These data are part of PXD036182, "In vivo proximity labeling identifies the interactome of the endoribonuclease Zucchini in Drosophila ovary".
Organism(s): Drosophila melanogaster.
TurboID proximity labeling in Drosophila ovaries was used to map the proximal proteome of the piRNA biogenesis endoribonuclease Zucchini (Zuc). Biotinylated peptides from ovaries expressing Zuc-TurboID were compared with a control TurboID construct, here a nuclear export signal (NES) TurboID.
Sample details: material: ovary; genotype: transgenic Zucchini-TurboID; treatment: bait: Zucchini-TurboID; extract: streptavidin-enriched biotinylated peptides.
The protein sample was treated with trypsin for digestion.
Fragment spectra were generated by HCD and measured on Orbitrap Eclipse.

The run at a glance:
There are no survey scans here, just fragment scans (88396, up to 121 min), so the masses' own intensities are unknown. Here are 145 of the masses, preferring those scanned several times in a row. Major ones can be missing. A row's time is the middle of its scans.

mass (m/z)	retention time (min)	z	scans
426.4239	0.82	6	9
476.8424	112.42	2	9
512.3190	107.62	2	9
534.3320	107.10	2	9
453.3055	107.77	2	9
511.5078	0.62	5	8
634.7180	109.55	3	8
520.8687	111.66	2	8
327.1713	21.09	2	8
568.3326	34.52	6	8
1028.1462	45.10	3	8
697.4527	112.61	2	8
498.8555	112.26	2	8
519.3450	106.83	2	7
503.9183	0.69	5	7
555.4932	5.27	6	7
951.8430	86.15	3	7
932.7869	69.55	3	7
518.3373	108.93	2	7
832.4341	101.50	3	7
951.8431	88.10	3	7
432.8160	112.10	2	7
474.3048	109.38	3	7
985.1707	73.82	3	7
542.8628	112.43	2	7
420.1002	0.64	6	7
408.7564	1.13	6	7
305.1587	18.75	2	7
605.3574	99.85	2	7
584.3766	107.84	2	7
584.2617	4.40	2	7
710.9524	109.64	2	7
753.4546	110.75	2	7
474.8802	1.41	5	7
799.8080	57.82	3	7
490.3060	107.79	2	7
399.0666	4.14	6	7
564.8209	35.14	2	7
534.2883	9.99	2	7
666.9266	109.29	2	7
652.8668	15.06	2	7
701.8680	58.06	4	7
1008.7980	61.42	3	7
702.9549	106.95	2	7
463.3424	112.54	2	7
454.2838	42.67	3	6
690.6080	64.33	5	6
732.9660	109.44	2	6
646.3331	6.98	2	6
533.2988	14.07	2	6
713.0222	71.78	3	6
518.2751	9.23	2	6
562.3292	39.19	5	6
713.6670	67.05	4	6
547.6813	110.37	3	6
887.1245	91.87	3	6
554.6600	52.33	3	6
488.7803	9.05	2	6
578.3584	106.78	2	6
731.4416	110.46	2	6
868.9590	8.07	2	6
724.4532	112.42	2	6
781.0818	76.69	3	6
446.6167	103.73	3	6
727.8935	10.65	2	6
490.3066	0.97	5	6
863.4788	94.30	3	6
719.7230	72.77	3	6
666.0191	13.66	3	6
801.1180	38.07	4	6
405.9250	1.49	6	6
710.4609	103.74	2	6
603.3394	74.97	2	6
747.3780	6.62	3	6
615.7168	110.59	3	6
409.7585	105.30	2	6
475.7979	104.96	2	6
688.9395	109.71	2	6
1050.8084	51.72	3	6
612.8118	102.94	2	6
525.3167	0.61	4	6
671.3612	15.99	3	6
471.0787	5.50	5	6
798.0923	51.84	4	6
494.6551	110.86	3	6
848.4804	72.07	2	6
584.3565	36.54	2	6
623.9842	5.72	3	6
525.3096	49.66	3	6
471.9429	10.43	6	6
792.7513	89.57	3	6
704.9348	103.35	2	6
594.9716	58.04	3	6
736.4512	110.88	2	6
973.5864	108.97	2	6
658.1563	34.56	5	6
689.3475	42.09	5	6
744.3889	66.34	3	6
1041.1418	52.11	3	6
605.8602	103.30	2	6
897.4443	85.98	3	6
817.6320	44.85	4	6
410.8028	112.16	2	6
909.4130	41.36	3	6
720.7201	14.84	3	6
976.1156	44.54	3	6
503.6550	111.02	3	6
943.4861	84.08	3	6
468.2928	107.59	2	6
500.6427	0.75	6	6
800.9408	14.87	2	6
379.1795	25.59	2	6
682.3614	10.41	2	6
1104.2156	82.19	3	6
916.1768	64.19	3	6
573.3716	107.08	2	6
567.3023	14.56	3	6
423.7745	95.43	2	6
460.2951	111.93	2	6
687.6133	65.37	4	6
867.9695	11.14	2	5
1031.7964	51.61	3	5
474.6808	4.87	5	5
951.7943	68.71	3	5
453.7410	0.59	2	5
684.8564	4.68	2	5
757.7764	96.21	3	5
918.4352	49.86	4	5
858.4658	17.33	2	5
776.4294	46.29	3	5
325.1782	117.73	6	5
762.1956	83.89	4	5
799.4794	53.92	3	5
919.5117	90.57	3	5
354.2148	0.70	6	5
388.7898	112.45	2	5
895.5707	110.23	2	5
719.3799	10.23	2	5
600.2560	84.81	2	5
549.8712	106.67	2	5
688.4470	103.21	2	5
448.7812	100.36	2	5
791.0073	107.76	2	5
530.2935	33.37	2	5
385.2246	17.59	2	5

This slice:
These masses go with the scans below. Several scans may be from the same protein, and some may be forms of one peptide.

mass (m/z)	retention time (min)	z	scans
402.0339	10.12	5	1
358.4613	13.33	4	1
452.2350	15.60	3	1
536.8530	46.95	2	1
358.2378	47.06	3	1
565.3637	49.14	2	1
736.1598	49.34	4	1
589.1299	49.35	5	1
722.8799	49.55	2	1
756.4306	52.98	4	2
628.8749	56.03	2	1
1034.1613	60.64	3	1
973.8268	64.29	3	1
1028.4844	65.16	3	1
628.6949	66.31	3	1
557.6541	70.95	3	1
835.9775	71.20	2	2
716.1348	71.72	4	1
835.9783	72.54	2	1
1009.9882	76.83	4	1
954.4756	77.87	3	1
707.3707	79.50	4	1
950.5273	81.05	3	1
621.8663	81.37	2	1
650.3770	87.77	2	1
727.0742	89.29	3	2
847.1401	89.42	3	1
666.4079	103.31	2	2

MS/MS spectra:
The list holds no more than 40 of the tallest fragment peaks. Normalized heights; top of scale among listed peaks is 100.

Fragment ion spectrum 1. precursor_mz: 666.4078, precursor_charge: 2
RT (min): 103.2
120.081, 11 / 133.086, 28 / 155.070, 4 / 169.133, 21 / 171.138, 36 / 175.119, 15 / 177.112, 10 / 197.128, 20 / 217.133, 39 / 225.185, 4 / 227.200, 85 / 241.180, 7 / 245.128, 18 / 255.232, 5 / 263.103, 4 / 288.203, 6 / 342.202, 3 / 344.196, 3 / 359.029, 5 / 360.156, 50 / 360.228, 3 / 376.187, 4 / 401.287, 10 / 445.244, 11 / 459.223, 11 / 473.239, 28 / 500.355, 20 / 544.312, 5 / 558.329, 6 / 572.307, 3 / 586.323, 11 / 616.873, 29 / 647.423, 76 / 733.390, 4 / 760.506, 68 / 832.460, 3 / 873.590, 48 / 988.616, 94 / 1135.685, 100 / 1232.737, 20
Ion assignments:
m/z 175.12: y1
m/z 288.20: y2
m/z 401.29: y3
m/z 500.36: y4
m/z 647.42: y5
m/z 760.51: y6
m/z 873.59: y7
m/z 988.62: y8
m/z 1135.69: y9
m/z 1232.74: y10
m/z 616.87: y10(2+)
m/z 197.13: b2
m/z 344.20: b3
m/z 459.22: b4
m/z 572.31: b5
m/z 832.46: b7
m/z 169.13: a2
m/z 544.31: a5
m/z 217.13: int(PF-CO)
m/z 245.13: int(PF)
m/z 263.10: int(FD)
m/z 342.20: int(DLL)
m/z 360.16: int(PFD)
m/z 360.23: int(LFV)
m/z 376.19: int(FDL)
m/z 473.24: int(PFDL)
m/z 586.32: int(PFDLL)
m/z 733.39: int(PFDLLF)
m/z 120.08: immonium F
Match: VPFDLLFVLLR (very strong)
Protein: DNA polymerase delta catalytic subunit (PolD1, P54358)

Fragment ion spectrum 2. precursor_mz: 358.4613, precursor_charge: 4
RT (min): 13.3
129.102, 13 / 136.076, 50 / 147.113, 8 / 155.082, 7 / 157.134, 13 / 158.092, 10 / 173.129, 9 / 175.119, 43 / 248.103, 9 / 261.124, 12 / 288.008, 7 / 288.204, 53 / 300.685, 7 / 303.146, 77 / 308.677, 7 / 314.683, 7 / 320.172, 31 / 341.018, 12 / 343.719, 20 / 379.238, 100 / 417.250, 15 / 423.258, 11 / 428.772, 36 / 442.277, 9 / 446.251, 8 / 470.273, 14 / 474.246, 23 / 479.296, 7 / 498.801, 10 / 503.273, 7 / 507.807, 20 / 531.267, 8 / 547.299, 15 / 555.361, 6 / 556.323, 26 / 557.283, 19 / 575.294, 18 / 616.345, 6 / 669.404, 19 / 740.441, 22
Ion assignments:
m/z 175.12: y1
m/z 288.20: y2
m/z 417.25: y3
m/z 343.72: y5(2+)
m/z 379.24: y6(2+)
m/z 428.77: y7(2+)
m/z 479.30: y8(2+)
m/z 507.81: y9(2+)
m/z 423.26: y11(3+)
m/z 320.17: b2
m/z 474.25: b4
m/z 575.29: b5
m/z 158.09: y1-NH3
m/z 669.40: y5-NH3
m/z 740.44: y6-NH3
m/z 498.80: y9-H2O(2+)
m/z 303.15: b2-NH3
m/z 557.28: b5-H2O
m/z 446.25: a4
m/z 547.30: a5
m/z 155.08: int(PG)
m/z 470.27: int(ALRE)
m/z 136.08: immonium Y
Match: YRPGTVALREIR (very strong)
Protein: Histone H3.3A (His3.3A, C0HL66) (or a close relative)

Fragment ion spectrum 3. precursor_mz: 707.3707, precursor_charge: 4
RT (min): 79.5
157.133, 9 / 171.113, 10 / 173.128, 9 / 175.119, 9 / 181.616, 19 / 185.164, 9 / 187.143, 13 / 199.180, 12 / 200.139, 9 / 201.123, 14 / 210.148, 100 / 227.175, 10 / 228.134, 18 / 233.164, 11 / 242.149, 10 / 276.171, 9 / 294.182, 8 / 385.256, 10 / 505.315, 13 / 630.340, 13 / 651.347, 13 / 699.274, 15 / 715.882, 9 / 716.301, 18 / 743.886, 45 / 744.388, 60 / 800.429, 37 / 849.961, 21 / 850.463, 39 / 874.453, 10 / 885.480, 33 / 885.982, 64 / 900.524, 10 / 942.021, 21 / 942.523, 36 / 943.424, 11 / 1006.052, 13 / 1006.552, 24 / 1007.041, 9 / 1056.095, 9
Ion assignments:
m/z 175.12: y1
m/z 651.35: y11(2+)
m/z 715.88: y12(2+)
m/z 744.39: y13(2+)
m/z 850.46: y15(2+)
m/z 885.98: y16(2+)
m/z 942.52: y17(2+)
m/z 1006.55: y18(2+)
m/z 1056.10: y19(2+)
m/z 716.30: b7
m/z 943.42: b9
m/z 699.27: b7-NH3
Match: DC[+57.0215]GNVGLVQIAVLGQ[+0.9840]TIFGNRMHGLR (weak) or DC[+57.0215]GNVGLVQIAVLGQTIFGNRMHGLR selected as M+1 (very weak) or DC[+57.0215]GNVGLVQIAVLGQTIFGN[+0.9840]RMHGLR (very weak)
Protein: Dual E2 ubiquitin-conjugating enzyme/E3 ubiquitin-protein ligase BIRC6 (Bruce, A0A0B4KG50), if the peptide is right

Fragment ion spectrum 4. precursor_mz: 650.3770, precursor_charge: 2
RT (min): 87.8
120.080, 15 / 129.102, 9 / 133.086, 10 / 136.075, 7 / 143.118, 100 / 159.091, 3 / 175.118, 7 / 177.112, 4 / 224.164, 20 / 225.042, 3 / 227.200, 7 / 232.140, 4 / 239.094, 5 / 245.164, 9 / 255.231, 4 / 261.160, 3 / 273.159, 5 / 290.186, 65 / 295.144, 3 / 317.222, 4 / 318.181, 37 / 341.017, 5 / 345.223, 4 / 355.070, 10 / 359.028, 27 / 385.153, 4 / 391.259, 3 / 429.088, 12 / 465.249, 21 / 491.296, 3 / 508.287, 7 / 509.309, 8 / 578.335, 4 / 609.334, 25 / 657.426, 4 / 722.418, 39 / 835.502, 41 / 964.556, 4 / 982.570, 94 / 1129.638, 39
Ion assignments:
m/z 175.12: y1
m/z 232.14: y2
m/z 345.22: y3
m/z 508.29: y4
m/z 609.33: y5
m/z 722.42: y6
m/z 835.50: y7
m/z 982.57: y8
m/z 1129.64: y9
m/z 318.18: b2
m/z 465.25: b3
m/z 578.34: b4
m/z 964.56: y8-H2O
m/z 143.12: a1
m/z 290.19: a2
m/z 261.16: int(FL)
m/z 295.14: int(FF)
m/z 120.08: immonium F
m/z 136.08: immonium Y
Match: [+57.0215]-IFFLLTYLGR (moderate)
Protein: Dual E2 ubiquitin-conjugating enzyme/E3 ubiquitin-protein ligase BIRC6 (Bruce, A0A0B4KG50), if the peptide is right

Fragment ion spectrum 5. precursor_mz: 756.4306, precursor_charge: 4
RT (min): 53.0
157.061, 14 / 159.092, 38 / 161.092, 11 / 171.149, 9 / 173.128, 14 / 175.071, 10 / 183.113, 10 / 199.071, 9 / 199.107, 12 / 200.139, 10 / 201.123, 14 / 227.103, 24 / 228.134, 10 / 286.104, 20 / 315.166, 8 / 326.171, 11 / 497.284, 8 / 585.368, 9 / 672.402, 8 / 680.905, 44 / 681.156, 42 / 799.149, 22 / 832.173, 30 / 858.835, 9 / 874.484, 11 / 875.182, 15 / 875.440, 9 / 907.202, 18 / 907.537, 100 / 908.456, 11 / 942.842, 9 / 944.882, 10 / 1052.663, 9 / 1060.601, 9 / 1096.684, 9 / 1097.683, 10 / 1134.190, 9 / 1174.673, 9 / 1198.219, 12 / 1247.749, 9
Ion assignments: none made
Match: unassigned

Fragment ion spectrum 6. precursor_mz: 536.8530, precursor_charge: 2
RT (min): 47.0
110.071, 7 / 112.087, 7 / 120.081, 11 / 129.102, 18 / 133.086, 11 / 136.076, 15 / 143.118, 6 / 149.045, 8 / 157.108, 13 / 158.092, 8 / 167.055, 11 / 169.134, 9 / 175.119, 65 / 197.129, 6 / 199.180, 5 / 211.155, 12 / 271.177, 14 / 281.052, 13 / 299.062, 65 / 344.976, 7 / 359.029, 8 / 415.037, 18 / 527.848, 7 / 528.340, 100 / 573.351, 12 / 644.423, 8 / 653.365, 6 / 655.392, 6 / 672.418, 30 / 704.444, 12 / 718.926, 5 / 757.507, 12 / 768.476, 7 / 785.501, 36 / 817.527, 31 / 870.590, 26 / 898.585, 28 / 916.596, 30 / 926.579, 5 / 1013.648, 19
Ion assignments:
m/z 175.12: y1
m/z 704.44: y6
m/z 817.53: y7
m/z 916.60: y8
m/z 573.35: b5
m/z 672.42: b6
m/z 785.50: b7
m/z 898.59: b8
m/z 157.11: y1-H2O
m/z 158.09: y1-NH3
m/z 271.18: y2-NH3
m/z 655.39: b6-NH3
m/z 768.48: b7-NH3
m/z 644.42: a6
m/z 757.51: a7
m/z 870.59: a8
m/z 527.85: p-H2O(2+)
m/z 528.34: p-NH3(2+)
m/z 112.09: immonium R-NH3
m/z 120.08: immonium F
Match: RVLGFVLLR (very strong)
Protein: Small nuclear ribonucleoprotein-associated protein B (SmB, Q05856)

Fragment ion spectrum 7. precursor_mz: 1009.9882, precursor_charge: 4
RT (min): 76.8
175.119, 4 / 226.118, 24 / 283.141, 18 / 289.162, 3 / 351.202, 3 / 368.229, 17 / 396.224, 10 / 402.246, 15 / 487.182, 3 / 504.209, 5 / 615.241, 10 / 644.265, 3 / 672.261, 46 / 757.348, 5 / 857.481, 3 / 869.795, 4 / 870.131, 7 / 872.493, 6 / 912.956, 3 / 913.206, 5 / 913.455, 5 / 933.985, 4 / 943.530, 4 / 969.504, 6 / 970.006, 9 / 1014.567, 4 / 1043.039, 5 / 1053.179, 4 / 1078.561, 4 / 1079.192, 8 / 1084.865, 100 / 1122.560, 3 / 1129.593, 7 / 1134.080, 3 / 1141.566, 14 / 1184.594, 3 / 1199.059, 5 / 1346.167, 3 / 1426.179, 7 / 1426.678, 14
Ion assignments:
m/z 175.12: y1
m/z 289.16: y2
m/z 402.25: y3
m/z 857.48: y7
m/z 1134.08: y19(2+)
m/z 869.80: y22(3+)
m/z 1084.87: y28(3+)
m/z 1122.56: y29(3+)
m/z 1141.57: y30(3+)
m/z 487.18: b4
m/z 615.24: b5
m/z 672.26: b6
m/z 644.27: a6
m/z 226.12: int(PQ)
m/z 283.14: int(PQG)
m/z 396.22: int(PQGI)
m/z 504.21: int(DYPQ)
m/z 870.13: y22(3+) 13C
Match: [-17.0265]-QDYPQGIPEC[+57.0215]GSDALRFALC[+57.0215]AYITQARDINLDINR (strong)
Protein: Valine--tRNA ligase (ValRS, A0A0B4KF06)

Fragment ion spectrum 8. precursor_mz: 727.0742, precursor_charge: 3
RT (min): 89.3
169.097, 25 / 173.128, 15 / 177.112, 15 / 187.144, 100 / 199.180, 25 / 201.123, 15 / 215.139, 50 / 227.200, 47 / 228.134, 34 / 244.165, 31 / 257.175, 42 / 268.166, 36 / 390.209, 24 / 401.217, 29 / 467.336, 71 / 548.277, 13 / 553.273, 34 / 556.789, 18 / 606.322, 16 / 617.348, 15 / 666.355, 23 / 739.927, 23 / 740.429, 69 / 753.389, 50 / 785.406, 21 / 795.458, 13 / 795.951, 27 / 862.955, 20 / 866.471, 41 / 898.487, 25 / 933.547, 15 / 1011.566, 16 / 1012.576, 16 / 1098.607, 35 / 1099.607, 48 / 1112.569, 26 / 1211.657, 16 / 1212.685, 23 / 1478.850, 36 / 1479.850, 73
Ion assignments:
m/z 785.41: y6
m/z 898.49: y7
m/z 1011.57: y8
m/z 1098.61: y9
m/z 1478.85: y13
m/z 739.93: y13(2+)
m/z 215.14: b2
m/z 187.14: a2
m/z 268.17: int(PGL)
m/z 1012.58: y8 13C
Match: TIINMQPGLISLIMQHLTR (strong)
Protein: Dual E2 ubiquitin-conjugating enzyme/E3 ubiquitin-protein ligase BIRC6 (Bruce, A0A0B4KG50)

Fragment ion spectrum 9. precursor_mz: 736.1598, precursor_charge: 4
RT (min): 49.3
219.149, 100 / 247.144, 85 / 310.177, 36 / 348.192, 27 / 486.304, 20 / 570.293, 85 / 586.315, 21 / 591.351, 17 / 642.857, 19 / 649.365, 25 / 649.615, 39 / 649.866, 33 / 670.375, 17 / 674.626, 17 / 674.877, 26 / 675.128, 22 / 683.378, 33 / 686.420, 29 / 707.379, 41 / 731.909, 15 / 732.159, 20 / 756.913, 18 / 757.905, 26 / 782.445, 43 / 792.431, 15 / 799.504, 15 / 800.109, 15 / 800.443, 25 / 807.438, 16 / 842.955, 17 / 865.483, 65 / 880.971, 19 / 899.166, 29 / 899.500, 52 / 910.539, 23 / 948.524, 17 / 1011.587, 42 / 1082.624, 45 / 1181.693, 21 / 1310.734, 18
Ion assignments:
m/z 310.18: y2
m/z 570.29: y4
m/z 683.38: y5
m/z 782.45: y6
m/z 910.54: y7
m/z 1011.59: y8
m/z 1082.62: y9
m/z 1181.69: y10
m/z 591.35: y10(2+)
m/z 1310.73: y11
m/z 800.11: y21(3+)
m/z 865.48: y23(3+)
m/z 649.37: y23(4+)
m/z 899.17: y24(3+)
m/z 674.63: y24(4+)
m/z 247.14: b2
m/z 348.19: b3
m/z 880.97: b16(2+)
m/z 807.44: b15-H2O(2+)
m/z 219.15: a2
m/z 731.91: p-NH3(4+)
m/z 649.62: y23(4+) 13C
m/z 649.87: y23(4+) 13C2
m/z 674.88: y24(4+) 13C
m/z 675.13: y24(4+) 13C2
m/z 732.16: p-NH3(4+) 13C
m/z 800.44: y21(3+) 13C
m/z 899.50: y24(3+) 13C
Match: VFTPVGKREQGTFALEVATKVLPYYK (strong)
Protein: Puromycin-sensitive aminopeptidase (Psa-RC, E8NH92)

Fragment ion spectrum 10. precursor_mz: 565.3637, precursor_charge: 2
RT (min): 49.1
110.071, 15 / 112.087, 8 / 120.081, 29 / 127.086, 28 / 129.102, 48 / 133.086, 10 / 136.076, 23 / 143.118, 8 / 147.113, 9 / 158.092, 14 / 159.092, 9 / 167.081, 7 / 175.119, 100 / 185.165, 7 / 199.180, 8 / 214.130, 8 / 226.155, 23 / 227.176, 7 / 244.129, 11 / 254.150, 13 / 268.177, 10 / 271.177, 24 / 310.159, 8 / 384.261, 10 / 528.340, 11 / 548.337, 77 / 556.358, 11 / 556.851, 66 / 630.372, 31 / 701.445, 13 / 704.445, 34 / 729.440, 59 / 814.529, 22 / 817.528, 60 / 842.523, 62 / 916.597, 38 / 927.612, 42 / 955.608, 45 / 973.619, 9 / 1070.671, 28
Against scan 6, the neutral mass is about 57.02 Da heavier. The peaks in common include that scan's y1, y6, y7 and y8. Shifted by that mass: scan 6's b5 to 630.37, b6 to 729.44, b7 to 842.52, b8 to 955.61.
Ion assignments:
m/z 175.12: y1
m/z 704.45: y6
m/z 817.53: y7
m/z 916.60: y8
m/z 214.13: b1
m/z 630.37: b5
m/z 729.44: b6
m/z 842.52: b7
m/z 955.61: b8
m/z 158.09: y1-NH3
m/z 271.18: y2-NH3
m/z 384.26: y3-NH3
m/z 701.45: a6
m/z 814.53: a7
m/z 927.61: a8
m/z 556.36: p-H2O(2+)
m/z 556.85: p-NH3(2+)
m/z 199.18: int(LL-CO)
m/z 227.18: int(LL)
m/z 112.09: immonium R-NH3
m/z 120.08: immonium F
Match: [+57.0215]-RVLGFVLLR (strong)
Protein: Small nuclear ribonucleoprotein-associated protein B (SmB, Q05856)

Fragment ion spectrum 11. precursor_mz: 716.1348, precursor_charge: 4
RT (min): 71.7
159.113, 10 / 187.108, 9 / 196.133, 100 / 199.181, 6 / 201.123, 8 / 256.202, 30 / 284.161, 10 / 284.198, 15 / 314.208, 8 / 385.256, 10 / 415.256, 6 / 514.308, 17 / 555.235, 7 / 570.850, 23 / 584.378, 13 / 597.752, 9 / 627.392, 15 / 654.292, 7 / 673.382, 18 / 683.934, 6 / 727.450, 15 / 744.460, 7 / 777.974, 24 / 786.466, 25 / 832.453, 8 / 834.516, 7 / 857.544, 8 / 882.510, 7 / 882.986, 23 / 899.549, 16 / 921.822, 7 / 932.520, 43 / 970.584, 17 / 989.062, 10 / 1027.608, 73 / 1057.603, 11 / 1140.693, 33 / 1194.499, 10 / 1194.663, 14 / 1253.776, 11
Ion assignments:
m/z 385.26: y3
m/z 673.38: y5
m/z 786.47: y6
m/z 899.55: y7
m/z 970.58: y8
m/z 1027.61: y9
m/z 514.31: y9(2+)
m/z 1140.69: y10
m/z 570.85: y10(2+)
m/z 1253.78: y11
m/z 627.39: y11(2+)
m/z 683.93: y12(2+)
m/z 727.45: y13(2+)
m/z 777.97: y14(2+)
m/z 834.52: y15(2+)
m/z 187.11: b2
m/z 555.24: b5
m/z 1194.50: b11
m/z 597.75: b11(2+)
m/z 654.29: b12(2+)
m/z 159.11: a2
m/z 201.12: int(SL)
m/z 284.20: int(LIG)
m/z 314.21: int(SLL)
m/z 415.26: int(LTSL)
Match: VSAC[+57.0215]HPGNQENLTSLLIGAIIC[+57.0215]KPLR (very strong)
Protein: Dual E2 ubiquitin-conjugating enzyme/E3 ubiquitin-protein ligase BIRC6 (Bruce, A0A0B4KG50)

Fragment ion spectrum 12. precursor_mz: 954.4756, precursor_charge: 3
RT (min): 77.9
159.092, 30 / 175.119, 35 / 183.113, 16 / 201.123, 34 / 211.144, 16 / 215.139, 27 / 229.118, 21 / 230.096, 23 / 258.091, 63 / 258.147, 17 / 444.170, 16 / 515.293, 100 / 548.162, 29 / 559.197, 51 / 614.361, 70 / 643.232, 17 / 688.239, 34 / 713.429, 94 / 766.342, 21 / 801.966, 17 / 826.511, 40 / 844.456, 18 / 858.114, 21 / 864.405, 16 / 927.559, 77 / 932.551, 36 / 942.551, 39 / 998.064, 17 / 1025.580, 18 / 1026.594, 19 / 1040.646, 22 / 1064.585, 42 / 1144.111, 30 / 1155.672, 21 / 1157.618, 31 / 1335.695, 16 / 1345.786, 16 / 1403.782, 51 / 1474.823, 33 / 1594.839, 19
Ion assignments:
m/z 175.12: y1
m/z 515.29: y4
m/z 258.15: y4(2+)
m/z 614.36: y5
m/z 713.43: y6
m/z 826.51: y7
m/z 927.56: y8
m/z 1040.65: y9
m/z 1155.67: y10
m/z 1403.78: y12
m/z 1474.82: y13
m/z 801.97: y14(2+)
m/z 942.55: y17(2+)
m/z 1064.59: y19(2+)
m/z 1157.62: y20(2+)
m/z 548.16: b4
m/z 998.06: y18-H2O(2+)
m/z 201.12: int(DI-CO)
m/z 215.14: int(IT)
m/z 229.12: int(DI)
m/z 230.10: int(PC[+57.0215]-CO)
m/z 258.09: int(PC[+57.0215])
m/z 444.17: int(PC[+57.0215]W)
m/z 559.20: int(PC[+57.0215]WD)
m/z 688.24: int(PC[+57.0215]WDE)
m/z 159.09: immonium W
Match: C[+39.9949]FPC[+57.0215]WDEPAIKATFDITLVVPKDR (moderate)
Protein: Puromycin-sensitive aminopeptidase (Psa-RC, E8NH92), if the peptide is right

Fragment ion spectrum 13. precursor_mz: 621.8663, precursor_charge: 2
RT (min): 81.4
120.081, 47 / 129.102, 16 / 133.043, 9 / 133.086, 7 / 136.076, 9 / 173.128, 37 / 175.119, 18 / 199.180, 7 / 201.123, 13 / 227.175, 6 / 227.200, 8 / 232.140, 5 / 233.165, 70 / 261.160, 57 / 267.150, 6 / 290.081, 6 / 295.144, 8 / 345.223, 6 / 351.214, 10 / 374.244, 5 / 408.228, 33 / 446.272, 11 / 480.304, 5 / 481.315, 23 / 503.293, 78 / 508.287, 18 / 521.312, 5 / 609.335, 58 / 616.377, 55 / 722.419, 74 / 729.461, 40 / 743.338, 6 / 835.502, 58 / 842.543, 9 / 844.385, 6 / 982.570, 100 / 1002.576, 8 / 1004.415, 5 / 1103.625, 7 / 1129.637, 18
Ion assignments:
m/z 175.12: y1
m/z 232.14: y2
m/z 345.22: y3
m/z 508.29: y4
m/z 609.34: y5
m/z 722.42: y6
m/z 835.50: y7
m/z 982.57: y8
m/z 1129.64: y9
m/z 261.16: b2
m/z 408.23: b3
m/z 521.31: b4
m/z 233.17: a2
m/z 199.18: int(LL-CO)
m/z 227.18: int(LL)
m/z 267.15: int(FF-CO)
m/z 295.14: int(FF)
m/z 374.24: int(FLL)
m/z 120.08: immonium F
m/z 136.08: immonium Y
Match: IFFLLTYLGR (very strong)
Protein: Dual E2 ubiquitin-conjugating enzyme/E3 ubiquitin-protein ligase BIRC6 (Bruce, A0A0B4KG50)

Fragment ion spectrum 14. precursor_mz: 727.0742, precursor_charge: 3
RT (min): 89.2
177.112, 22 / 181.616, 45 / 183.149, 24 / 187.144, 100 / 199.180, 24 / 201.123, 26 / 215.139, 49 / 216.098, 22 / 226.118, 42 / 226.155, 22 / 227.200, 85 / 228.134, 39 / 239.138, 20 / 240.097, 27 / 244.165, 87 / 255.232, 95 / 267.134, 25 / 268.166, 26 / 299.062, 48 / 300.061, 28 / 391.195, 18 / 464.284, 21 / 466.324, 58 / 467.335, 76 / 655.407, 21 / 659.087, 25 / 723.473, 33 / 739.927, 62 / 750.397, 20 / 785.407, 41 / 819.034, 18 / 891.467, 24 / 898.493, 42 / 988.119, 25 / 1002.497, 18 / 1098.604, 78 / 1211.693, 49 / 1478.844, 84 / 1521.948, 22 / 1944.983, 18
Same precursor as scan 8 and at about the same time. The peaks in common include scan 8's b2, y6, y7, y9, y13 and y13(2+).
Ion assignments:
m/z 785.41: y6
m/z 898.49: y7
m/z 1098.60: y9
m/z 1211.69: y10
m/z 1478.84: y13
m/z 739.93: y13(2+)
m/z 215.14: b2
m/z 187.14: a2
m/z 268.17: int(PGL)
Match: TIINMQPGLISLIMQHLTR (strong)
Protein: Dual E2 ubiquitin-conjugating enzyme/E3 ubiquitin-protein ligase BIRC6 (Bruce, A0A0B4KG50)

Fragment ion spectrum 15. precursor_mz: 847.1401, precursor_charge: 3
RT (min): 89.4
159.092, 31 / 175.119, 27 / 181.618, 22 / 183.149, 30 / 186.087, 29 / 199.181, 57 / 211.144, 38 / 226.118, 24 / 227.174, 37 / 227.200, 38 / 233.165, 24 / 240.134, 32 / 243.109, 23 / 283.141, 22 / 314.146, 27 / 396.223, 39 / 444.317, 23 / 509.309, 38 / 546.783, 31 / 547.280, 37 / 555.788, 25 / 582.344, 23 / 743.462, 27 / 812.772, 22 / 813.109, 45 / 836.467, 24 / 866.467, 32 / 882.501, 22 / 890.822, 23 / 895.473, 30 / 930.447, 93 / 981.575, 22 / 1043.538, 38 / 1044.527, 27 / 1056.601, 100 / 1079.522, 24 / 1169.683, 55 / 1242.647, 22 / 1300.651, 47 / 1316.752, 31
Ion assignments:
m/z 444.32: y4
m/z 743.46: y7
m/z 1056.60: y11
m/z 1169.68: y12
m/z 1316.75: y13
m/z 186.09: b2
m/z 314.15: b3
m/z 895.47: b8
m/z 555.79: b10(2+)
m/z 981.58: y10-H2O
m/z 546.78: b10-H2O(2+)
m/z 547.28: b10-NH3(2+)
m/z 243.11: int(GAN)
m/z 159.09: immonium W
Match: NAQKPIGWNTLFLGANAVAEILAK (strong)
Protein: RRM domain-containing protein (Dmel\CG3335, Q9VT19)

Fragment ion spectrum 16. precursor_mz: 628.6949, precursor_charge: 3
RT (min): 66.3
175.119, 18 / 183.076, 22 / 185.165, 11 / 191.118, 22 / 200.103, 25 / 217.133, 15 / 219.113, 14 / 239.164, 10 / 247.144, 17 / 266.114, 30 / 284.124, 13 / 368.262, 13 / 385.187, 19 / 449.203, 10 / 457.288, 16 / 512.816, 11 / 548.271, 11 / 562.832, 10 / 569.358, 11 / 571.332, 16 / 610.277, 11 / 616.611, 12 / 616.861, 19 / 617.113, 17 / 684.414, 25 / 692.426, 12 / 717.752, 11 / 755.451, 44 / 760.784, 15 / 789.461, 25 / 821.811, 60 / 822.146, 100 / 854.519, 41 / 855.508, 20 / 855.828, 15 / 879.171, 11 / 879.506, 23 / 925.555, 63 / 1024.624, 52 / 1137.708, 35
Ion assignments:
m/z 175.12: y1
m/z 457.29: y4
m/z 571.33: y5
m/z 684.41: y6
m/z 755.45: y7
m/z 854.52: y8
m/z 925.56: y9
m/z 1024.62: y10
m/z 512.82: y10(2+)
m/z 1137.71: y11
m/z 569.36: y11(2+)
m/z 692.43: y13(2+)
m/z 200.10: b2
m/z 183.08: b2-NH3
m/z 247.14: int(VF)
m/z 449.20: int(DSVF)
Match: AQDSVFVIVAVAINPKGR (very strong)
Protein: Puromycin-sensitive aminopeptidase (Psa-RC, E8NH92)

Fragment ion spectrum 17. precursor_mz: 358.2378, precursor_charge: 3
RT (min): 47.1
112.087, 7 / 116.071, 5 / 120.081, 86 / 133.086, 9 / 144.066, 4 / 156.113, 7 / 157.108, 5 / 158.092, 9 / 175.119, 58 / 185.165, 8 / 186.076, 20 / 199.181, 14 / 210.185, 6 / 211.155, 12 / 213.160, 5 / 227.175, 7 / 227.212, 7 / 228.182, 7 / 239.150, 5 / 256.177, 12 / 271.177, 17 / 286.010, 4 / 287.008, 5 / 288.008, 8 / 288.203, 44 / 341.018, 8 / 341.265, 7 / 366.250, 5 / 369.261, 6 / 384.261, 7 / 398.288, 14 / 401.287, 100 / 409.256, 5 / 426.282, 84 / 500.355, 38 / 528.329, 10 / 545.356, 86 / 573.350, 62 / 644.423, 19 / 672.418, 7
Same neutral mass as scan 6, in a different charge state and at about the same time. Recurring here: that scan's b5, b6 and y1.
Ion assignments:
m/z 175.12: y1
m/z 288.20: y2
m/z 401.29: y3
m/z 500.36: y4
m/z 256.18: b2
m/z 369.26: b3
m/z 426.28: b4
m/z 573.35: b5
m/z 672.42: b6
m/z 157.11: y1-H2O
m/z 158.09: y1-NH3
m/z 271.18: y2-NH3
m/z 384.26: y3-NH3
m/z 239.15: b2-NH3
m/z 120.08: b2-NH3(2+)
m/z 409.26: b4-NH3
m/z 228.18: a2
m/z 341.27: a3
m/z 398.29: a4
m/z 545.36: a5
m/z 644.42: a6
m/z 185.17: int(VL-CO)
m/z 199.18: int(LL-CO)
m/z 213.16: int(VL)
m/z 227.18: int(LL)
m/z 112.09: immonium R-NH3
Match: RVLGFVLLR (very strong)
Protein: Small nuclear ribonucleoprotein-associated protein B (SmB, Q05856)

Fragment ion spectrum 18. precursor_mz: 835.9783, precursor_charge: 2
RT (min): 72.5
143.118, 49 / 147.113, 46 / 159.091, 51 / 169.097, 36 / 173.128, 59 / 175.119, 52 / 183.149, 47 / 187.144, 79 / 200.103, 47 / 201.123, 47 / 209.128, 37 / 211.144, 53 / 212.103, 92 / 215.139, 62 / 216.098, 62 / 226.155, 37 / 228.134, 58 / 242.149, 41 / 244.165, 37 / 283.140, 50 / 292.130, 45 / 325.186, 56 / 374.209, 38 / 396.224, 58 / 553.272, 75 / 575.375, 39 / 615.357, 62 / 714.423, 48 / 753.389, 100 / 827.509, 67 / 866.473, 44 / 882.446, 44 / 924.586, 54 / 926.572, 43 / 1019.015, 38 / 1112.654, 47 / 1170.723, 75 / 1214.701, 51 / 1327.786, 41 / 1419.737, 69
Relative to scan 16, the neutral mass is about 213.12 Da lighter. The peaks in common include scan 16's b2. Shifted by that mass: that scan's y4 to 244.17 (y2 here), y11 to 924.59 (y9 here).
Ion assignments:
m/z 147.11: y1
m/z 244.17: y2
m/z 924.59: y9
m/z 1170.72: y11
m/z 200.10: b2
m/z 226.16: y2-H2O
Match: AQDSVFVIVAVAINPK (strong)
Protein: Puromycin-sensitive aminopeptidase (Psa-RC, E8NH92)

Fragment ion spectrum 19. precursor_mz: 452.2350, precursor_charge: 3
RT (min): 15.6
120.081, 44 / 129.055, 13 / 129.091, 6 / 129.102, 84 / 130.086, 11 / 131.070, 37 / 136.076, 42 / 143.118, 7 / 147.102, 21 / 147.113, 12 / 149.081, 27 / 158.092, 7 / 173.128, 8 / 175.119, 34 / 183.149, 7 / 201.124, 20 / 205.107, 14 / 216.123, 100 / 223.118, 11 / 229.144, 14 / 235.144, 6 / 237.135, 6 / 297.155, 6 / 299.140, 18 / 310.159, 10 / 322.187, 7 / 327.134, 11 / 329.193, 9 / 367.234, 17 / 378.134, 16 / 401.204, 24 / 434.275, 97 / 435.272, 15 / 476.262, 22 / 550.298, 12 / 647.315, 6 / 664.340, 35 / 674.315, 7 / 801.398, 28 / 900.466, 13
Ion assignments:
m/z 175.12: y1
m/z 322.19: y2
m/z 435.27: y3
m/z 550.30: y4
m/z 664.34: y5
m/z 801.40: y6
m/z 401.20: y6(2+)
m/z 900.47: y7
m/z 158.09: y1-NH3
m/z 647.32: y5-NH3
m/z 120.08: immonium F
m/z 136.08: immonium Y
Match: KYYVHNDIFR (very strong)
Protein: Rasputin (rin, Q9NH72)

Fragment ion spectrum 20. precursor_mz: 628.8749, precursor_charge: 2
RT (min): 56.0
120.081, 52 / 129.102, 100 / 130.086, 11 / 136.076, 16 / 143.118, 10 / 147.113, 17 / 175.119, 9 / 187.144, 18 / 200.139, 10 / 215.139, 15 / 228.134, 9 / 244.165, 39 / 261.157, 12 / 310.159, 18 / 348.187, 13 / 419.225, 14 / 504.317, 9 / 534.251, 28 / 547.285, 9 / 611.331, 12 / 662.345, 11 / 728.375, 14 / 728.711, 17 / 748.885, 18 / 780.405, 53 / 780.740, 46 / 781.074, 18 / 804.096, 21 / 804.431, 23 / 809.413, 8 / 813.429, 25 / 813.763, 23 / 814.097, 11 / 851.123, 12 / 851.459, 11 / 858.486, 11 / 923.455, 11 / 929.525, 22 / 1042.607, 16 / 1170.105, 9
Ion assignments:
m/z 147.11: y1
m/z 244.17: y2
m/z 504.32: y4
m/z 858.49: y5
m/z 929.53: y6
m/z 1042.61: y7
m/z 215.14: b2
m/z 129.10: y1-H2O
m/z 130.09: y1-NH3
m/z 187.14: a2
m/z 120.08: immonium F
Match: LTIAK[+226.0776]FLPK (strong)
Protein: Dual E2 ubiquitin-conjugating enzyme/E3 ubiquitin-protein ligase BIRC6 (Bruce, A0A0B4KG50)

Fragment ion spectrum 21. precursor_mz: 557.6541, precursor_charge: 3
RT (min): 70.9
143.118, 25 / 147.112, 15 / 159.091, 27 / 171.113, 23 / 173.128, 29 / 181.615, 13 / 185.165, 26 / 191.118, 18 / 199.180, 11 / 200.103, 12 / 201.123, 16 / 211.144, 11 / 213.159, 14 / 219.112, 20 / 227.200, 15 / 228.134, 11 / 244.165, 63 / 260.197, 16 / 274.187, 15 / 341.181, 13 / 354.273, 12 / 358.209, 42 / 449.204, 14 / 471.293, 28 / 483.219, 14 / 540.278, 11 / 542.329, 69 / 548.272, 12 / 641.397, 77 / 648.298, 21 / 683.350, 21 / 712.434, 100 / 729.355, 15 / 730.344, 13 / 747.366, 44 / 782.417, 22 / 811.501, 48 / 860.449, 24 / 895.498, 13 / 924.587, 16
The same neutral mass as scan 18, at another charge, but 2 min earlier. The peaks in common include that scan's b2, y1, y2 and y9.
Ion assignments:
m/z 147.11: y1
m/z 244.17: y2
m/z 358.21: y3
m/z 471.29: y4
m/z 542.33: y5
m/z 641.40: y6
m/z 712.43: y7
m/z 811.50: y8
m/z 924.59: y9
m/z 200.10: b2
m/z 648.30: b6
m/z 747.37: b7
m/z 860.45: b8
m/z 341.18: y3-NH3
m/z 483.22: b5-H2O
m/z 729.36: b7-H2O
m/z 730.34: b7-NH3
m/z 143.12: int(VA-CO)
m/z 171.11: int(VA)
m/z 185.17: int(VI-CO)
m/z 213.16: int(VI)
m/z 228.13: int(IN)
m/z 449.20: int(DSVF)
Match: AQDSVFVIVAVAINPK (very strong)
Protein: Puromycin-sensitive aminopeptidase (Psa-RC, E8NH92)

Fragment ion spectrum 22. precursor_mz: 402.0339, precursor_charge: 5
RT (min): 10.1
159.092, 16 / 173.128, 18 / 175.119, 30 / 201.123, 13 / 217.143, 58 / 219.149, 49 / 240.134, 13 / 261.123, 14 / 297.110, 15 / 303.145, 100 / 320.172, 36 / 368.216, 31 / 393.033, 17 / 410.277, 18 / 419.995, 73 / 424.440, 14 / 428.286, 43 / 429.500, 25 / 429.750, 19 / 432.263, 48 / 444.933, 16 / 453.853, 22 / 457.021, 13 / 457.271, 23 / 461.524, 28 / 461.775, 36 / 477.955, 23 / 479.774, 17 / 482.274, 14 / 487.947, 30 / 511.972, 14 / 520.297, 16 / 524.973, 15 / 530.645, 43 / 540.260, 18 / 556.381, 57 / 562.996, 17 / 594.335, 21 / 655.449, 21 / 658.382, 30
Ion assignments:
m/z 594.34: y4
m/z 432.26: y6(2+)
m/z 444.93: y10(3+)
m/z 477.96: y11(3+)
m/z 530.65: y13(3+)
m/z 563.00: y14(3+)
m/z 320.17: b2
m/z 658.38: y10-NH3(2+)
m/z 303.15: b2-NH3
Match: YRPGTVALREIRRYQK (weak)
Protein: Histone H3.3A (His3.3A, C0HL66) (or a close relative), if the peptide is right

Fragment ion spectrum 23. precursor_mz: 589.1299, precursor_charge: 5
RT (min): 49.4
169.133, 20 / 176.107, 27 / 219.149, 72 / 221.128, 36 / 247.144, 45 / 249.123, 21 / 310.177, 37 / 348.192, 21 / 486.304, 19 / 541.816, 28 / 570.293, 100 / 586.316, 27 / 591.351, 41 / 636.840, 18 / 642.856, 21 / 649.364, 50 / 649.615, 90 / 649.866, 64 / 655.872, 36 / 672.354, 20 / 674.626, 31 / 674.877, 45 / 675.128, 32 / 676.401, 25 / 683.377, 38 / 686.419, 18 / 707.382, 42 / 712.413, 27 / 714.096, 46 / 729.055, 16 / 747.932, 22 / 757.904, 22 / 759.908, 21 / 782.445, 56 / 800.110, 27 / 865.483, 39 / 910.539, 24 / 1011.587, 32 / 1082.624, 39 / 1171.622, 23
The same neutral mass as scan 9, at another charge and at about the same time. The peaks in common include that scan's y5, y6, y7, y8, y9, y10(2+), y21(3+) and y23(3+).
Ion assignments:
m/z 310.18: y2
m/z 570.29: y4
m/z 683.38: y5
m/z 782.45: y6
m/z 910.54: y7
m/z 1011.59: y8
m/z 1082.62: y9
m/z 541.82: y9(2+)
m/z 591.35: y10(2+)
m/z 655.87: y11(2+)
m/z 712.41: y12(2+)
m/z 747.93: y13(2+)
m/z 800.11: y21(3+)
m/z 865.48: y23(3+)
m/z 247.14: b2
m/z 348.19: b3
m/z 759.91: b14(2+)
m/z 219.15: a2
m/z 221.13: int(FT-CO)
m/z 249.12: int(FT)
Match: VFTPVGKREQGTFALEVATKVLPYYK (very strong)
Protein: Puromycin-sensitive aminopeptidase (Psa-RC, E8NH92)

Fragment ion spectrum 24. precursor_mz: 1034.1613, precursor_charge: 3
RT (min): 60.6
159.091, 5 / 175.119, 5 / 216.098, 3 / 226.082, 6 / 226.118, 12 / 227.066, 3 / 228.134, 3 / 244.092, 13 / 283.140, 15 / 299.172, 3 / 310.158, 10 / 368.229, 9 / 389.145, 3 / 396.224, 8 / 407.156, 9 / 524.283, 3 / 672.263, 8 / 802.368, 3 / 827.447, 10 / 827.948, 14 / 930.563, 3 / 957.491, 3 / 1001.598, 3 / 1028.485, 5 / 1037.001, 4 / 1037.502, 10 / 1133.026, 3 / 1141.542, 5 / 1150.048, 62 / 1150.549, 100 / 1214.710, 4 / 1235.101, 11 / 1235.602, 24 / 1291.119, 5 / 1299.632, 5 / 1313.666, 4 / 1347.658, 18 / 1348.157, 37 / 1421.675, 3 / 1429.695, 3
Ion assignments:
m/z 175.12: y1
m/z 1313.67: y11
m/z 827.45: y14(2+)
m/z 1037.00: y18(2+)
m/z 1150.05: y20(2+)
m/z 1235.10: y22(2+)
m/z 1347.66: y24(2+)
m/z 244.09: b2
m/z 407.16: b3
m/z 802.37: b7
m/z 1141.54: y20-NH3(2+)
m/z 226.08: b2-H2O
m/z 227.07: b2-NH3
m/z 389.15: b3-H2O
m/z 672.26: b6-NH3
m/z 216.10: a2
m/z 283.14: int(PQG)
m/z 299.17: int(QGI)
m/z 396.22: int(PQGI)
m/z 827.95: y14(2+) 13C
m/z 1150.55: y20(2+) 13C
m/z 1235.60: y22(2+) 13C
m/z 1348.16: y24(2+) 13C
Match: QDYPQGIPEC[+57.0215]GSDALRFALC[+57.0215]AYITQAR (strong)
Protein: Valine--tRNA ligase (ValRS, A0A0B4KF06)

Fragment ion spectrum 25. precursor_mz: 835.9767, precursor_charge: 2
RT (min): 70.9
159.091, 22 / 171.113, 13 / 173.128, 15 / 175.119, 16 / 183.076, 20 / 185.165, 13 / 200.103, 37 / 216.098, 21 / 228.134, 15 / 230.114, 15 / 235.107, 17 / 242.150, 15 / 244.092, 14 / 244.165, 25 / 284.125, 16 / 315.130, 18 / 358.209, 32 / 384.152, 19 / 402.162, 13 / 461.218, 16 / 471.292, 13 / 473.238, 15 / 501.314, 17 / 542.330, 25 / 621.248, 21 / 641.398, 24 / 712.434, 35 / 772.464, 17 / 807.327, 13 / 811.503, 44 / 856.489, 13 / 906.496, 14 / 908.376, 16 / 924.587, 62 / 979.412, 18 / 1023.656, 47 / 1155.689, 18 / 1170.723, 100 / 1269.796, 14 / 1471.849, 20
The same neutral mass as scan 21, at another charge and at about the same time. Recurring here: that scan's y2, y3, y4, y5, y6, y7, y8 and y9.
Ion assignments:
m/z 244.17: y2
m/z 358.21: y3
m/z 471.29: y4
m/z 542.33: y5
m/z 641.40: y6
m/z 712.43: y7
m/z 811.50: y8
m/z 924.59: y9
m/z 1023.66: y10
m/z 1170.72: y11
m/z 1269.80: y12
m/z 1471.85: y14
m/z 200.10: b2
m/z 315.13: b3
m/z 402.16: b4
m/z 183.08: b2-NH3
m/z 384.15: b4-H2O
m/z 171.11: int(VA)
m/z 216.10: int(QD-CO)
m/z 228.13: int(IN)
m/z 242.15: int(AVA)
m/z 244.09: int(QD)
Match: AQDSVFVIVAVAINPK (very strong)
Protein: Puromycin-sensitive aminopeptidase (Psa-RC, E8NH92)

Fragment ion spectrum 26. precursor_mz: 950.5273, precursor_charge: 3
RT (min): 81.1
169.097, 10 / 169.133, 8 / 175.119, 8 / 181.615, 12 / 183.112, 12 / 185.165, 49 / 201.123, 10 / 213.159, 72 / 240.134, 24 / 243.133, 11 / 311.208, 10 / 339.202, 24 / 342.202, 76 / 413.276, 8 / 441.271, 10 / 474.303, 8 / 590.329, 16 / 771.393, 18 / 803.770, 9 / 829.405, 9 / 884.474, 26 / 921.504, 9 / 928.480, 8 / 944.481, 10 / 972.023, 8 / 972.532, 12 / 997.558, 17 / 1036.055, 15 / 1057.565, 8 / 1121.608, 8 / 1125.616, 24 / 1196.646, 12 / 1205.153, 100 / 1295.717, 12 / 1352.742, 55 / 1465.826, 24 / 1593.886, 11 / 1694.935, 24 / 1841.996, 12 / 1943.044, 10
Ion assignments:
m/z 175.12: y1
m/z 474.30: y4
m/z 771.39: y6
m/z 884.47: y7
m/z 997.56: y8
m/z 1125.62: y9
m/z 1295.72: y11
m/z 1352.74: y12
m/z 1465.83: y13
m/z 1593.89: y14
m/z 1694.94: y15
m/z 1842.00: y16
m/z 921.50: y16(2+)
m/z 1943.04: y17
m/z 972.02: y17(2+)
m/z 1036.06: y18(2+)
m/z 1205.15: y22(2+)
m/z 213.16: b2
m/z 342.20: b3
m/z 441.27: b4
m/z 1196.65: y22-NH3(2+)
m/z 185.17: a2
m/z 413.28: a4
m/z 169.10: int(PA)
m/z 183.11: int(SL-H2O)
m/z 201.12: int(SL)
m/z 240.13: int(PAA)
m/z 243.13: int(LE)
m/z 339.20: int(VPAA)
m/z 972.53: y17(2+) 13C
Match: VLEVPAAVQTFTQLGGIQIIC[+57.0215]HSLVR (very strong)
Protein: Dual E2 ubiquitin-conjugating enzyme/E3 ubiquitin-protein ligase BIRC6 (Bruce, A0A0B4KG50)

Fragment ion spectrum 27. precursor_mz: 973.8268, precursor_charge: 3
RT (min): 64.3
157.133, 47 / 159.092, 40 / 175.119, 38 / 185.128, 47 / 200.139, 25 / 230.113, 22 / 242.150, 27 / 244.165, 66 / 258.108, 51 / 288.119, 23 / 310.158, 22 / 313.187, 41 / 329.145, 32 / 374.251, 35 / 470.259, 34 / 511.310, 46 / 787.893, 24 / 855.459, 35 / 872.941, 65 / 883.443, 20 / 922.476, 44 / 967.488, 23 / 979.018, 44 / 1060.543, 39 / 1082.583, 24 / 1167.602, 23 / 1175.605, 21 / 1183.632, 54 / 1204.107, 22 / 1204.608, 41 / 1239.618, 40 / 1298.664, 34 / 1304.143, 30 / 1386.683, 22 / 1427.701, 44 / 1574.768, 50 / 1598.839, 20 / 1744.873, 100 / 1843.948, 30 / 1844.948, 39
Ion assignments:
m/z 175.12: y1
m/z 374.25: y3
m/z 511.31: y4
m/z 855.46: y7
m/z 1082.58: y9
m/z 1183.63: y10
m/z 1298.66: y11
m/z 1427.70: y12
m/z 1574.77: y13
m/z 787.89: y13(2+)
m/z 1744.87: y15
m/z 872.94: y15(2+)
m/z 1843.95: y16
m/z 922.48: y16(2+)
m/z 979.02: y17(2+)
m/z 1060.54: y18(2+)
m/z 1204.11: y21(2+)
m/z 1239.62: y22(2+)
m/z 1304.14: y23(2+)
m/z 185.13: b2
m/z 313.19: b3
m/z 157.13: a2
m/z 200.14: int(AK)
m/z 230.11: int(QE-CO)
m/z 242.15: int(LQ)
m/z 258.11: int(QE)
m/z 288.12: int(EAS)
m/z 329.15: int(QEA)
m/z 1204.61: y21(2+) 13C
m/z 1844.95: y16 13C
Match: ALQEASEAYLVGLFEDTNLC[+57.0215]AIHAKR (very strong)
Protein: Histone H3.3A (His3.3A, C0HL66) (or a close relative)

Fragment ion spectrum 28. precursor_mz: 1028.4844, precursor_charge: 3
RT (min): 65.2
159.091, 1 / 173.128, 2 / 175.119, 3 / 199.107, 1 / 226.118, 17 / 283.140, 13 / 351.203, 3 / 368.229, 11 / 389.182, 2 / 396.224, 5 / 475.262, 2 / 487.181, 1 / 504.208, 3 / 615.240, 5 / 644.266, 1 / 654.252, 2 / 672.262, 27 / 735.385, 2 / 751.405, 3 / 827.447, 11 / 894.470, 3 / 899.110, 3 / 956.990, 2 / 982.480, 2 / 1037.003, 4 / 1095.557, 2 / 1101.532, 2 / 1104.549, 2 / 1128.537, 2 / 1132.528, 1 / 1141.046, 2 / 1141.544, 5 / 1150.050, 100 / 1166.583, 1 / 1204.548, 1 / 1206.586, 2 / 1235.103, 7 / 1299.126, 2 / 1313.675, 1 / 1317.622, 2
Compared with scan 24, the neutral mass is about 17.03 Da lighter. The peaks in common include that scan's y1, y11, y14(2+), y18(2+), y20(2+) and y22(2+).
Ion assignments:
m/z 175.12: y1
m/z 475.26: y4
m/z 751.41: y6
m/z 982.48: y8
m/z 1095.56: y9
m/z 1166.58: y10
m/z 1313.68: y11
m/z 735.39: y12(2+)
m/z 827.45: y14(2+)
m/z 956.99: y17(2+)
m/z 1037.00: y18(2+)
m/z 1101.53: y19(2+)
m/z 1150.05: y20(2+)
m/z 1206.59: y21(2+)
m/z 1235.10: y22(2+)
m/z 1299.13: y23(2+)
m/z 487.18: b4
m/z 615.24: b5
m/z 672.26: b6
m/z 1141.05: y20-H2O(2+)
m/z 1141.54: y20-NH3(2+)
m/z 654.25: b6-H2O
m/z 644.27: a6
m/z 226.12: int(PQ)
m/z 283.14: int(PQG)
m/z 389.18: int(YPQ)
m/z 396.22: int(PQGI)
m/z 504.21: int(DYPQ)
Match: [-17.0265]-QDYPQGIPEC[+57.0215]GSDALRFALC[+57.0215]AYITQAR (very strong)
Protein: Valine--tRNA ligase (ValRS, A0A0B4KF06)

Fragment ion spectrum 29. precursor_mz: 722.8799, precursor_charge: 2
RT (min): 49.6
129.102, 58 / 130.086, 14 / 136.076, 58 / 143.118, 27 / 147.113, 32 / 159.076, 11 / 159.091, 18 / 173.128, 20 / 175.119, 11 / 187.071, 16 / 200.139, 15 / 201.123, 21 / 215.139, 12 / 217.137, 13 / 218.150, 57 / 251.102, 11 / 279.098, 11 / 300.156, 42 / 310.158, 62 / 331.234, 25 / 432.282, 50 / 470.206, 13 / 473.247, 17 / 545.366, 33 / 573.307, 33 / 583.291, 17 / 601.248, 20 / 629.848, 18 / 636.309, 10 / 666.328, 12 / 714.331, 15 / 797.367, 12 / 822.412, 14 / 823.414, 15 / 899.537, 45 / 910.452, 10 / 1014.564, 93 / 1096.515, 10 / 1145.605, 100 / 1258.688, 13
Ion assignments:
m/z 147.11: y1
m/z 218.15: y2
m/z 331.23: y3
m/z 432.28: y4
m/z 545.37: y5
m/z 899.54: y6
m/z 1014.56: y7
m/z 1145.61: y8
m/z 573.31: y8(2+)
m/z 1258.69: y9
m/z 629.85: y9(2+)
m/z 187.07: b2
m/z 300.16: b3
m/z 129.10: y1-H2O
m/z 130.09: y1-NH3
m/z 200.14: y2-H2O
m/z 201.12: y2-NH3
m/z 1096.52: b8-H2O
m/z 159.08: a2
m/z 215.14: int(LT)
m/z 470.21: int(DK[+226.0776])
m/z 583.29: int(DK[+226.0776]L)
m/z 601.25: int(MDK[+226.0776])
m/z 714.33: int(IMDK[+226.0776])
Match: ADIMDK[+226.0776]LTIAK (strong)
Protein: Dual E2 ubiquitin-conjugating enzyme/E3 ubiquitin-protein ligase BIRC6 (Bruce, A0A0B4KG50)

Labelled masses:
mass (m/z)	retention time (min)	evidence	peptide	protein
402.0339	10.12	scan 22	YRPGTVALREIRRYQK (uncertain)	His3.3A (or a close relative), if the peptide is right
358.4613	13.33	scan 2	YRPGTVALREIR	His3.3A (or a close relative)
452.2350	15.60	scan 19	KYYVHNDIFR	rin
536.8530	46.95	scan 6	RVLGFVLLR	SmB
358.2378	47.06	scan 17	RVLGFVLLR	SmB
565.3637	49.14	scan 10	[+57.0215]-RVLGFVLLR	SmB
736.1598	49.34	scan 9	VFTPVGKREQGTFALEVATKVLPYYK	Psa-RC
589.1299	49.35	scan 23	VFTPVGKREQGTFALEVATKVLPYYK	Psa-RC
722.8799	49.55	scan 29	ADIMDK[+226.0776]LTIAK	Bruce
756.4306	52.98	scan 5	no label	-
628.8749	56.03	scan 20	LTIAK[+226.0776]FLPK	Bruce
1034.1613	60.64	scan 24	QDYPQGIPEC[+57.0215]GSDALRFALC[+57.0215]AYITQAR	ValRS
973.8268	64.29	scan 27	ALQEASEAYLVGLFEDTNLC[+57.0215]AIHAKR	His3.3A (or a close relative)
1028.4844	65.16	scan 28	[-17.0265]-QDYPQGIPEC[+57.0215]GSDALRFALC[+57.0215]AYITQAR	ValRS
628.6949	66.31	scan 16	AQDSVFVIVAVAINPKGR	Psa-RC
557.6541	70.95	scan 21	AQDSVFVIVAVAINPK	Psa-RC
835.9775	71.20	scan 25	AQDSVFVIVAVAINPK	Psa-RC
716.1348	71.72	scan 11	VSAC[+57.0215]HPGNQENLTSLLIGAIIC[+57.0215]KPLR	Bruce
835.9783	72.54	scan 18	AQDSVFVIVAVAINPK	Psa-RC
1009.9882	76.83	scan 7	[-17.0265]-QDYPQGIPEC[+57.0215]GSDALRFALC[+57.0215]AYITQARDINLDINR	ValRS
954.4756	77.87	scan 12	C[+39.9949]FPC[+57.0215]WDEPAIKATFDITLVVPKDR (uncertain)	Psa-RC, if the peptide is right
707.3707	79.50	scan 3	DC[+57.0215]GNVGLVQIAVLGQ[+0.9840]TIFGNRMHGLR (uncertain)	Bruce, if the peptide is right
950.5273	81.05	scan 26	VLEVPAAVQTFTQLGGIQIIC[+57.0215]HSLVR	Bruce
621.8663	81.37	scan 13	IFFLLTYLGR	Bruce
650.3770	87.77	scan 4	[+57.0215]-IFFLLTYLGR (uncertain)	Bruce, if the peptide is right
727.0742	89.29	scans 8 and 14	TIINMQPGLISLIMQHLTR	Bruce
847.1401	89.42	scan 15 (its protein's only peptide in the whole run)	NAQKPIGWNTLFLGANAVAEILAK	RRM domain-containing protein (Q9VT19) (rests on one peptide)
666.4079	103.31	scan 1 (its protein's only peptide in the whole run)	VPFDLLFVLLR	PolD1 (rests on one peptide)

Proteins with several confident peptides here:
- Scans 2 and 27: 2 peptides of Histone H3.3A (His3.3A, C0HL66). These scans cover residues 42-53 and 92-117 of its 136 residues. Each could also come from a close relative. Scan 22 may belong here too.
- Scans 7, 24 and 28: 2 peptides of Valine--tRNA ligase (ValRS, A0A0B4KF06). These scans cover residues 706-740 of its 1055 residues.
- Scans 8, 11, 13, 14, 20, 26 and 29: 6 peptides of Dual E2 ubiquitin-conjugating enzyme/E3 ubiquitin-protein ligase BIRC6 (Bruce, A0A0B4KG50). These scans cover residues 1725-1739, 2182-2191, 3118-3143, 3147-3165 and 3817-3842 of its 4976 residues. Scans 3 and 4 may belong here too.
- Scans 9, 16, 18, 21, 23 and 25: 3 peptides of Puromycin-sensitive aminopeptidase (Psa-RC, E8NH92). These scans cover residues 431-456 and 969-986 of its 1075 residues. Scan 12 may belong here too.